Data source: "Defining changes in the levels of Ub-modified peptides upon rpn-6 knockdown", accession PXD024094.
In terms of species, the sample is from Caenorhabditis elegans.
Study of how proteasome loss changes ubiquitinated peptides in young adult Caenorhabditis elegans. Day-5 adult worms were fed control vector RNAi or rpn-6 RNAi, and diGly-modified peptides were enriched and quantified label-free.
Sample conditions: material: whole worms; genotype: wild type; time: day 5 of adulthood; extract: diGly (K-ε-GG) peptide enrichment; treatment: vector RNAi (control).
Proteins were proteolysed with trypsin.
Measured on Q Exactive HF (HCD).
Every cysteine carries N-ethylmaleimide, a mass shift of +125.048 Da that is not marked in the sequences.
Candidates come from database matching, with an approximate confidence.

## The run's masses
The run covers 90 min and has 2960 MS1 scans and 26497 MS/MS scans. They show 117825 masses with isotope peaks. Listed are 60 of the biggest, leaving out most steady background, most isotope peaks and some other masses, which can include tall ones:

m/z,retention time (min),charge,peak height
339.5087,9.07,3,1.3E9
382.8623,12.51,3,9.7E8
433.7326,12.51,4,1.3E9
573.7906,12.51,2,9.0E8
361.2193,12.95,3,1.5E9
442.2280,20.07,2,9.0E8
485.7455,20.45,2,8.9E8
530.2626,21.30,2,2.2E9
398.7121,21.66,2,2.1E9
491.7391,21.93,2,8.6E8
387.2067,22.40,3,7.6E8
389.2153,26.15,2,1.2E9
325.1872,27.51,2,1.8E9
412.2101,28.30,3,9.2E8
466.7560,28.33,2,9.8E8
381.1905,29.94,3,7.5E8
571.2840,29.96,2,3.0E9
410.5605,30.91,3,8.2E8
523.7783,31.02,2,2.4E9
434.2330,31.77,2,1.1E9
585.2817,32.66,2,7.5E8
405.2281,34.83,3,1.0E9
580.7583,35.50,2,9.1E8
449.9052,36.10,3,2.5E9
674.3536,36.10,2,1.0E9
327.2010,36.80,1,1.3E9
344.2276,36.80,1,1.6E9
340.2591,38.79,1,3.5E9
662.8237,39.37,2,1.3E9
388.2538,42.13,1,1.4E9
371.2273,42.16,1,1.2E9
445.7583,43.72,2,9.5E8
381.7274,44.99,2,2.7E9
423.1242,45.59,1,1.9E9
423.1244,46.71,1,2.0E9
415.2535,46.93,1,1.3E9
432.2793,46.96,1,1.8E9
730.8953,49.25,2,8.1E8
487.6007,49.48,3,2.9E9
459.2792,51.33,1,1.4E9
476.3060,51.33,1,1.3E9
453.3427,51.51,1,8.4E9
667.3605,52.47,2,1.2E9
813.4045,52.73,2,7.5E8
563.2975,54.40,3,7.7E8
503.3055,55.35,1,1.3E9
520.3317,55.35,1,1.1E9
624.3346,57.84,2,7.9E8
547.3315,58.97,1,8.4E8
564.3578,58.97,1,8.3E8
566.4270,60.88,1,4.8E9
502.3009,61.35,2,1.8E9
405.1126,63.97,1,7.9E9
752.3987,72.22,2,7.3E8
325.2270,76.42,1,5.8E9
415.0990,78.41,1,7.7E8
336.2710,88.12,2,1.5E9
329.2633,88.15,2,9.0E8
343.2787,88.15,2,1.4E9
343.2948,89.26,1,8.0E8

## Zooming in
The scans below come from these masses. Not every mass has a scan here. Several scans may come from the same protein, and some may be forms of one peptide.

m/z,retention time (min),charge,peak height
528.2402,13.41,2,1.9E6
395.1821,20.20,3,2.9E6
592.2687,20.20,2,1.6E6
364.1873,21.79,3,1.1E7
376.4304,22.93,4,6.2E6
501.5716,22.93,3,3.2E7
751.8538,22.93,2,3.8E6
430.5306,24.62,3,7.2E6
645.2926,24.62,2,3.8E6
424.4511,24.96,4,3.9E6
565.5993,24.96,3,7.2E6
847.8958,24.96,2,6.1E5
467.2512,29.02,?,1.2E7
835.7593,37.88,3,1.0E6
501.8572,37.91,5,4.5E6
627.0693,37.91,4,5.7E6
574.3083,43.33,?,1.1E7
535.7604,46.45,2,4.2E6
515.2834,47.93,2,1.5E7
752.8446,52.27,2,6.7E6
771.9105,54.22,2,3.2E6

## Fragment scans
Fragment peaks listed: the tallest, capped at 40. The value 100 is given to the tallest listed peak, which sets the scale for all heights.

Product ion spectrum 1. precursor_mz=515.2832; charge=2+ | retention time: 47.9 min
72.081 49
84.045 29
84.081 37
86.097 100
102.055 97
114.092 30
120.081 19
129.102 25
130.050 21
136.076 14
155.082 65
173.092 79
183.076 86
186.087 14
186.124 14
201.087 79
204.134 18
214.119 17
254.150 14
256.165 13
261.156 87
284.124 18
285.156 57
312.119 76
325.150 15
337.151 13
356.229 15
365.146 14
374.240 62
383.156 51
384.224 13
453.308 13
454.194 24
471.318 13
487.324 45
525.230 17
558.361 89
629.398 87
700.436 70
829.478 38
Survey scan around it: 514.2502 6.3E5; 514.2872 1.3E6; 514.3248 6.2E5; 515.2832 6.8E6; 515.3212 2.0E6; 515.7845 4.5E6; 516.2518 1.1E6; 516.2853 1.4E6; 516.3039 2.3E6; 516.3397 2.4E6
Explained peaks:
m/z 204.134: y2 +GK
m/z 261.156: y3 +G
m/z 374.240: y4 +L
m/z 487.324: y5 +L
m/z 558.361: y6 +A
m/z 629.398: y7 +A
m/z 700.436: y8 +A
m/z 829.478: y9 +E
m/z 201.087: b2 +EA
m/z 129.102: y1-H2O
m/z 186.124: y2-H2O
m/z 356.229: y4-H2O
m/z 183.076: b2-H2O
m/z 312.119: b3-H2O
m/z 383.156: b4-H2O
m/z 454.194: b5-H2O
m/z 525.230: b6-H2O
m/z 102.055: a1
m/z 173.092: a2
m/z 214.119: internal-AAA
m/z 256.165: internal-AAL
m/z 84.045: immonium E-H2O
m/z 84.081: immonium K-NH3
m/z 86.097: immonium L/I
Possible identities:
* EAEAAALLGGK: high, 99%
From: Paramyosin (unc-15, P10567)

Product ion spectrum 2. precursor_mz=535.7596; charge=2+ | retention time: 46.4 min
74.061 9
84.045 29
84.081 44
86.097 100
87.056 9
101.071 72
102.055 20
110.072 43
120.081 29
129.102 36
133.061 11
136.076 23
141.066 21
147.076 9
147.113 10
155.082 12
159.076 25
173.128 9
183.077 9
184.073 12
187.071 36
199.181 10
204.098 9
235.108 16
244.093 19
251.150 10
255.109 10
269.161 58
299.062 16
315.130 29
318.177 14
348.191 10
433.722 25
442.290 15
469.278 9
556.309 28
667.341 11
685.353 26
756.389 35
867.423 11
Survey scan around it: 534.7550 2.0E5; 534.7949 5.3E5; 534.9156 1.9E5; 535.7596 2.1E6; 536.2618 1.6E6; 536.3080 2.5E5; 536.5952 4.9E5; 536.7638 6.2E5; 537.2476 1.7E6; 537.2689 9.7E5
Explained peaks:
m/z 269.161: y2 +HL
m/z 469.278: y4 +SL
m/z 556.309: y5 +S
m/z 685.353: y6 +E
m/z 756.389: y7 +A
m/z 187.071: b2 +AD
m/z 315.130: b3 +Q
m/z 251.150: y2-H2O
m/z 667.341: y6-H2O
m/z 867.423: y8-NH3
m/z 433.722: y8-H2O++
m/z 159.076: a2
m/z 244.093: internal-DQ
m/z 84.045: immonium E-H2O
m/z 86.097: immonium L/I
m/z 101.071: immonium Q
m/z 102.055: immonium E
m/z 110.072: immonium H
Possible identities:
* ADQAESSLHL: high, 99%
From: Paramyosin (unc-15, P10567)

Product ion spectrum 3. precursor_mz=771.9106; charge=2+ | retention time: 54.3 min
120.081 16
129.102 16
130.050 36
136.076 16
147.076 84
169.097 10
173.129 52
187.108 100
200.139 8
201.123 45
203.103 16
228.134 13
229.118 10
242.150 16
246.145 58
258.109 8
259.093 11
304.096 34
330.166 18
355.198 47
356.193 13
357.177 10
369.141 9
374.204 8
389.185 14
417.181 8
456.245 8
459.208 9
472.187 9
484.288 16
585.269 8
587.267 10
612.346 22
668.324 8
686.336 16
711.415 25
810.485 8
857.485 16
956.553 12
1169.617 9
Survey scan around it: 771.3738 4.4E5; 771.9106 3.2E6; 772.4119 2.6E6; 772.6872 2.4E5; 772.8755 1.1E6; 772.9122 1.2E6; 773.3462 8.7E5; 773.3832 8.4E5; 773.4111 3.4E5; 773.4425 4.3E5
Explained peaks:
m/z 147.076: y1 +Q
m/z 246.145: y2 +V
m/z 374.204: y3 +Q
m/z 857.485: y6 +K(+114.04)QL
m/z 956.553: y7 +V
m/z 201.123: b2 +SL
m/z 330.166: b3 +E
m/z 459.208: b4 +E
m/z 587.267: b5 +Q
m/z 686.336: b6 +V
m/z 1169.617: b9 +K(+114.04)QL
m/z 130.050: y1-NH3
m/z 228.134: y2-H2O
m/z 229.118: y2-NH3
m/z 356.193: y3-H2O
m/z 357.177: y3-NH3
m/z 668.324: b6-H2O
m/z 173.129: a2
m/z 242.150: internal-QL
m/z 258.109: internal-EQ
m/z 259.093: internal-EE
m/z 484.288: internal-K(+114.04)QL
m/z 612.346: internal-K(+114.04)QLQ
Possible identities:
* SLEEQVK(+114.04)QLQVQ: high, 99%
From: Paramyosin (unc-15, P10567)

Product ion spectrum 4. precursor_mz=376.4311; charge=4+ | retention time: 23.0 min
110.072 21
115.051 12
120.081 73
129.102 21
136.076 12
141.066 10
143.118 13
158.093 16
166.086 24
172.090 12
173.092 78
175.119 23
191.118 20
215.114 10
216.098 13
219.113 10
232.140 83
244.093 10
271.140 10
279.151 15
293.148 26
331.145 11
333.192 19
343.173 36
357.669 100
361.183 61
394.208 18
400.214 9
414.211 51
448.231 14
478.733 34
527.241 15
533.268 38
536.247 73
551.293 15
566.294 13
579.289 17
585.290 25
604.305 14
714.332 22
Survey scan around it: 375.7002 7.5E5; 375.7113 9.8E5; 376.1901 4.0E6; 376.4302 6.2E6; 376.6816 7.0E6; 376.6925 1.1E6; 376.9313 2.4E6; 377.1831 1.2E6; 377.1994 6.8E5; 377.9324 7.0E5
Explained peaks:
m/z 175.119: y1 +R
m/z 232.140: y2 +G
m/z 361.183: y3 +E
m/z 448.231: b3 +RYQ
m/z 585.290: b4 +H
m/z 293.148: b4++
m/z 714.332: b5 +E
m/z 357.669: b5++
m/z 414.211: b6++ +L
m/z 478.733: b7++ +E
m/z 536.247: b8++ +D
m/z 158.093: y1-NH3
m/z 215.114: y2-NH3
m/z 343.173: y3-H2O
m/z 172.090: y3-H2O++
m/z 527.241: b8-H2O++
m/z 110.072: immonium H
m/z 136.076: immonium Y
Possible identities:
* RYQHELEDAEGR: high, 99%
From: Paramyosin (unc-15, P10567)

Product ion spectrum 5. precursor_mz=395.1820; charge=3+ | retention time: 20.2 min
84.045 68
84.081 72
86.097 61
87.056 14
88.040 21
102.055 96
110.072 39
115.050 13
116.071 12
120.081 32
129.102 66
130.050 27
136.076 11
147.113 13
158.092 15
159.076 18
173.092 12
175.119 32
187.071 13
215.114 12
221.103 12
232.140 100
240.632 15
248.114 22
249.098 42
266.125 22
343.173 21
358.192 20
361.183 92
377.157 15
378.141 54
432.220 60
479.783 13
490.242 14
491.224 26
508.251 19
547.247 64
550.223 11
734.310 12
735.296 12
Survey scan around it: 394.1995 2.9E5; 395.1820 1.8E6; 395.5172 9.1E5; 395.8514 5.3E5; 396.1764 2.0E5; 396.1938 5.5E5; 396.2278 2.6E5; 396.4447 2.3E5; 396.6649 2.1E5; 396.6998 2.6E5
Relative to scan 4, this peptide measures about 319.17 Da lighter. Shared peaks include scan 4's y1, y2 and y3. Moved by the same mass: that scan's b4 to 266.125 (b2 here).
Explained peaks:
m/z 175.119: y1 +R
m/z 232.140: y2 +G
m/z 361.183: y3 +E
m/z 432.220: y4 +A
m/z 547.247: y5 +D
m/z 266.125: b2 +QH
m/z 508.251: b4 +EL
m/z 158.092: y1-NH3
m/z 215.114: y2-NH3
m/z 343.173: y3-H2O
m/z 248.114: b2-H2O
m/z 249.098: b2-NH3
m/z 377.157: b3-H2O
m/z 378.141: b3-NH3
m/z 490.242: b4-H2O
m/z 491.224: b4-NH3
m/z 734.310: b6-H2O
m/z 735.296: b6-NH3
m/z 159.076: internal-DA-CO
m/z 187.071: internal-DA
m/z 84.045: immonium E-H2O
m/z 86.097: immonium L/I
m/z 88.040: immonium D
m/z 102.055: immonium E
m/z 110.072: immonium H
Possible identities:
* QHELEDAEGR: high, 99%
From: Paramyosin (unc-15, P10567)

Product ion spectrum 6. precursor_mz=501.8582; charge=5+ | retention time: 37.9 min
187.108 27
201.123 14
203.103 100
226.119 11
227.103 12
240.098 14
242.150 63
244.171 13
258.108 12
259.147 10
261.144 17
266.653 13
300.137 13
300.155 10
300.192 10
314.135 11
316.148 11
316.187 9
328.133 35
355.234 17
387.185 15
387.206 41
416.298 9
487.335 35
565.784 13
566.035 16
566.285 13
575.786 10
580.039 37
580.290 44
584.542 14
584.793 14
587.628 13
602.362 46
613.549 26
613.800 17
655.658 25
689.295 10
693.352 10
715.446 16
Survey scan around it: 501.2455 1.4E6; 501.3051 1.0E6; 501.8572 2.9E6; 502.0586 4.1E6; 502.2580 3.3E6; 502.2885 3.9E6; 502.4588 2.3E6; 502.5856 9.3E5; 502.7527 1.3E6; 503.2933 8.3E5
Explained peaks:
m/z 416.298: y3 +LRK
m/z 487.335: y4 +A
m/z 244.171: y4++
m/z 602.362: y5 +D
m/z 715.446: y6 +I
m/z 655.658: y15+++
m/z 693.352: y16+++ +L
m/z 300.155: b3 +AVE
Possible identities:
* AVEQLHEEQEHSMK(+114.04)IDALRK: fairly high, 90%
From: Paramyosin (unc-15, P10567)

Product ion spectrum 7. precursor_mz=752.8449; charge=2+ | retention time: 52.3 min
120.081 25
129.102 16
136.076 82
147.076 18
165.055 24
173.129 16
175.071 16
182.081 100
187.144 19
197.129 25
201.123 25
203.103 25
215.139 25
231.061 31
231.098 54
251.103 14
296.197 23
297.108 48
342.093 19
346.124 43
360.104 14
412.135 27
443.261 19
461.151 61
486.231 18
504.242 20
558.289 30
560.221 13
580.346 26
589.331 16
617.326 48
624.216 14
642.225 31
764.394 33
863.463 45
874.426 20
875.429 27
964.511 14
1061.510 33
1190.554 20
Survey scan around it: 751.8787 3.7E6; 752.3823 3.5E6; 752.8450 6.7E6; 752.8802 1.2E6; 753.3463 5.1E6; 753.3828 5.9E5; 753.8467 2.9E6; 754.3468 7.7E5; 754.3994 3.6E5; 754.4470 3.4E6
Explained peaks:
m/z 182.081: y1 +Y
m/z 297.108: y2 +D
m/z 412.135: y3 +D
m/z 642.225: y5 +TE
m/z 175.071: b2 +SS
m/z 504.242: b4 +SK(+114.04)
m/z 617.326: b5 +I
m/z 764.394: b6 +F
m/z 863.463: b7 +V
m/z 964.511: b8 +T
m/z 624.216: y5-H2O
m/z 486.231: b4-H2O
m/z 147.076: a2
m/z 589.331: a5
m/z 173.129: internal-VT-CO
m/z 201.123: internal-VT
m/z 203.103: internal-TE-CO
m/z 231.061: internal-DD
m/z 231.098: internal-TE
m/z 342.093: internal-EDD-H2O
m/z 346.124: internal-TED
m/z 360.104: internal-EDD
m/z 443.261: internal-SK(+114.04)I
m/z 461.151: internal-TEDD
m/z 120.081: immonium F
m/z 136.076: immonium Y
Possible identities:
* SSSK(+114.04)IFVTEDDY: high, 99%
From: Paramyosin (unc-15, P10567)

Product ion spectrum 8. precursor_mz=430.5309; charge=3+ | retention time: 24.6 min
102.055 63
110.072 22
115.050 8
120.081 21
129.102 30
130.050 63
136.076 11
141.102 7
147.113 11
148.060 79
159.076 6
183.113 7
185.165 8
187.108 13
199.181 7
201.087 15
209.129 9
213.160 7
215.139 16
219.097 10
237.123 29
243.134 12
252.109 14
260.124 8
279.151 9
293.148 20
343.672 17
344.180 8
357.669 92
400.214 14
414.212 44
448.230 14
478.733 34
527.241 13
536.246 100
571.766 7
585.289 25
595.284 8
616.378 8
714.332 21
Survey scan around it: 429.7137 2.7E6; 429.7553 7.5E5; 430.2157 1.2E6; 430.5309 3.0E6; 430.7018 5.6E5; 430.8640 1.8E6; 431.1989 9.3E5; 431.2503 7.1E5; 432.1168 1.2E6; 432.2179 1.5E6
Relative to scan 4, this peptide measures about 213.12 Da lighter. Shared peaks include scan 4's b3, b4, b4++, b5, b5++, b6++, b7++ and b8++. Moved by the same mass: scan 4's y3 to 148.060 (y1 here).
Explained peaks:
m/z 148.060: y1 +E
m/z 219.097: y2 +A
m/z 448.230: b3 +RYQ
m/z 585.289: b4 +H
m/z 293.148: b4++
m/z 714.332: b5 +E
m/z 357.669: b5++
m/z 414.212: b6++ +L
m/z 478.733: b7++ +E
m/z 536.246: b8++ +D
m/z 571.766: b9++ +A
m/z 130.050: y1-H2O
m/z 201.087: y2-H2O
m/z 527.241: b8-H2O++
m/z 215.139: internal-EL-CO
m/z 243.134: internal-EL
m/z 102.055: immonium E
m/z 110.072: immonium H
m/z 136.076: immonium Y
Possible identities:
* RYQHELEDAE: high, 99%
From: Paramyosin (unc-15, P10567)

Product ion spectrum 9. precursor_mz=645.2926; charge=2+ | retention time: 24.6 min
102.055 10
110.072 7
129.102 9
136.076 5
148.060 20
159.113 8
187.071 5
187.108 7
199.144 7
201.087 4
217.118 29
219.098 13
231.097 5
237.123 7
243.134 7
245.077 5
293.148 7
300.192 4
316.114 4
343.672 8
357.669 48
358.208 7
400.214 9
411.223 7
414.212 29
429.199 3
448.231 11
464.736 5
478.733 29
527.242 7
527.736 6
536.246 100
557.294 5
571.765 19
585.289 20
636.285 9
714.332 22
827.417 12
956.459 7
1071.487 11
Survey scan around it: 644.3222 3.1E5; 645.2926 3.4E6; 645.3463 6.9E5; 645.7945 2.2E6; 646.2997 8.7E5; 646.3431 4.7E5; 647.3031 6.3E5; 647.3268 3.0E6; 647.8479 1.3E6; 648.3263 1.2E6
The same neutral mass as scan 8, in a different charge state and at about the same time. Recurring here: that scan's b5, b5++, b6++, b7++, b8++, b9++, y1 and y2.
Explained peaks:
m/z 148.060: y1 +E
m/z 219.098: y2 +A
m/z 448.231: b3 +RYQ
m/z 585.289: b4 +H
m/z 714.332: b5 +E
m/z 357.669: b5++
m/z 827.417: b6 +L
m/z 414.212: b6++
m/z 956.459: b7 +E
m/z 478.733: b7++
m/z 1071.487: b8 +D
m/z 536.246: b8++
m/z 571.765: b9++ +A
m/z 201.087: y2-H2O
m/z 316.114: y3-H2O
m/z 527.242: b8-H2O++
m/z 527.736: b8-NH3++
m/z 557.294: a4
m/z 636.285: parent-H2O++
m/z 187.071: internal-DA
m/z 243.134: internal-EL
m/z 245.077: internal-ED
m/z 429.199: internal-LEDA
m/z 102.055: immonium E
m/z 110.072: immonium H
m/z 136.076: immonium Y
Possible identities:
* RYQHELEDAE: high, 99%
From: Paramyosin (unc-15, P10567)

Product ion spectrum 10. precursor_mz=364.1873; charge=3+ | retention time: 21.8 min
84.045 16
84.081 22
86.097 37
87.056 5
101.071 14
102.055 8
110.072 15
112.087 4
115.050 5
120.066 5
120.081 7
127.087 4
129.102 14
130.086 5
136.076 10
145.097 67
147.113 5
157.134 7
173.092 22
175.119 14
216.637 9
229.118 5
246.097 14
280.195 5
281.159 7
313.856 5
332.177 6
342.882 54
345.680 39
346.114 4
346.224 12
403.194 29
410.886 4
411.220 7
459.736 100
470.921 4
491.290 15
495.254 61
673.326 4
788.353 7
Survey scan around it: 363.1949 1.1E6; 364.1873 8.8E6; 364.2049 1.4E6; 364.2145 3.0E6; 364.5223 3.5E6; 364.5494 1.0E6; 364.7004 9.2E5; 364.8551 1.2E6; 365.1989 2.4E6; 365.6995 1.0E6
Explained peaks:
m/z 175.119: y1 +R
m/z 216.637: y3++ +TR
m/z 281.159: y4++ +E
m/z 345.680: y5++ +E
m/z 403.194: y6++ +D
m/z 459.736: y7++ +L
m/z 495.254: y8++ +A
m/z 173.092: b2 +TA
m/z 673.326: y5-NH3
m/z 788.353: y6-NH3
m/z 145.097: a2
m/z 229.118: internal-LD
m/z 84.045: immonium E-H2O
m/z 86.097: immonium L/I
m/z 102.055: immonium E
m/z 112.087: immonium R-NH3
Possible identities:
* TALDEETRR: high, 99%
From: Paramyosin (unc-15, P10567)

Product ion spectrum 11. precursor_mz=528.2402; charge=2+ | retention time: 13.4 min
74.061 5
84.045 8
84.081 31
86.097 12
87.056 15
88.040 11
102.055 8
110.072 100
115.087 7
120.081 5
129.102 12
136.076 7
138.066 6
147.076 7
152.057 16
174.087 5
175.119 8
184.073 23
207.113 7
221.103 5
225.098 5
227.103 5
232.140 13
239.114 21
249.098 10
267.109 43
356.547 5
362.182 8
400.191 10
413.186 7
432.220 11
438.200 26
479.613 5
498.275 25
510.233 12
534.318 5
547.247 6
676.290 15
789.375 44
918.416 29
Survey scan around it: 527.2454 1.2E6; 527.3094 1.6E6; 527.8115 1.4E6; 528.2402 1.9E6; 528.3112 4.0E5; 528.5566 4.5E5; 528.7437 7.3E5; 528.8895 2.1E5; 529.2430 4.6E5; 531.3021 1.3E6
Against scan 5, the neutral mass is about 128.06 Da lighter. Recurring here: scan 5's y1, y2, y4 and y5.
Explained peaks:
m/z 175.119: y1 +R
m/z 232.140: y2 +G
m/z 432.220: y4 +AE
m/z 547.247: y5 +D
m/z 676.290: y6 +E
m/z 789.375: y7 +L
m/z 918.416: y8 +E
m/z 267.109: b2 +HE
m/z 249.098: b2-H2O
m/z 362.182: b3-H2O
m/z 239.114: a2
m/z 84.045: immonium E-H2O
m/z 86.097: immonium L/I
m/z 88.040: immonium D
m/z 102.055: immonium E
m/z 110.072: immonium H
Possible identities:
* HELEDAEGR: high, 99%
From: Paramyosin (unc-15, P10567)

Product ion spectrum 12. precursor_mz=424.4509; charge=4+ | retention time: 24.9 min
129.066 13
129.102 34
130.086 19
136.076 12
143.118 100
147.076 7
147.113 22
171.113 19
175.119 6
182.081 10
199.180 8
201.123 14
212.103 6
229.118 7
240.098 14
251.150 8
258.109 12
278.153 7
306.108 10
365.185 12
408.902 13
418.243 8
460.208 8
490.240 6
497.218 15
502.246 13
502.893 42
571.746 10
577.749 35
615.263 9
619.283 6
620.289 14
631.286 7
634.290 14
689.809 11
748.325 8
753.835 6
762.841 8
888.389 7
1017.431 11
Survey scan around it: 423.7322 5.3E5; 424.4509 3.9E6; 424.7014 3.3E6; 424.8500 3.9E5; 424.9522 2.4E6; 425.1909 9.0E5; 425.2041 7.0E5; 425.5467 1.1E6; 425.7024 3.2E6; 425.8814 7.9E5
Explained peaks:
m/z 147.113: y1 +K
m/z 278.153: y2 +M
m/z 365.185: y3 +S
m/z 502.246: y4 +H
m/z 631.286: y5 +E
m/z 888.389: y7 +EQ
m/z 1017.431: y8 +E
m/z 577.749: y9++ +H
m/z 634.290: y10++ +L
m/z 762.841: y12++ +EQ
m/z 171.113: b2 +AV
m/z 129.102: y1-H2O
m/z 130.086: y1-NH3
m/z 689.809: y11-NH3++
m/z 753.835: y12-H2O++
m/z 460.208: b8-NH3++
m/z 143.118: a2
m/z 201.123: internal-VE-CO
m/z 229.118: internal-VE
m/z 240.098: internal-EQ-H2O
m/z 251.150: internal-LH
m/z 258.109: internal-EQ
Possible identities:
* AVEQLHEEQEHSMK: high, 99%
From: Paramyosin (unc-15, P10567)

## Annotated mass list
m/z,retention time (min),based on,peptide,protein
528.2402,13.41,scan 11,HELEDAEGR,unc-15
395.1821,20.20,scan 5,QHELEDAEGR,unc-15
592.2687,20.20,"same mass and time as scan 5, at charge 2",QHELEDAEGR,unc-15
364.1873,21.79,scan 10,TALDEETRR,unc-15
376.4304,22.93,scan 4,RYQHELEDAEGR,unc-15
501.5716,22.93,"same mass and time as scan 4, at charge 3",RYQHELEDAEGR,unc-15
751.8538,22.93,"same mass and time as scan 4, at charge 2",RYQHELEDAEGR,unc-15
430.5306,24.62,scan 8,RYQHELEDAE,unc-15
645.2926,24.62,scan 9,RYQHELEDAE,unc-15
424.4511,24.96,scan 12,AVEQLHEEQEHSMK,unc-15
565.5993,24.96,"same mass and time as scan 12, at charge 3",AVEQLHEEQEHSMK,unc-15
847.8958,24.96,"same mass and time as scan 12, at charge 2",AVEQLHEEQEHSMK,unc-15
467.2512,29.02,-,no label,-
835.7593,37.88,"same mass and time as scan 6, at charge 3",AVEQLHEEQEHSMK(+114.04)IDALRK,unc-15
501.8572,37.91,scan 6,AVEQLHEEQEHSMK(+114.04)IDALRK,unc-15
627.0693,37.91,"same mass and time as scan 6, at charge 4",AVEQLHEEQEHSMK(+114.04)IDALRK,unc-15
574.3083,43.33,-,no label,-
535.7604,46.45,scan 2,ADQAESSLHL,unc-15
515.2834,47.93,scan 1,EAEAAALLGGK,unc-15
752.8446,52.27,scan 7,SSSK(+114.04)IFVTEDDY,unc-15
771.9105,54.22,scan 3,SLEEQVK(+114.04)QLQVQ,unc-15

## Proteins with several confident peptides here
- Scans 1, 2, 3, 4, 5, 6, 7, 8, 9, 10, 11 and 12: 11 peptides of Paramyosin (unc-15, P10567). These scans cover residues 693-724, 727-737, 752-760, 826-847 and 861-872 of its 872 residues.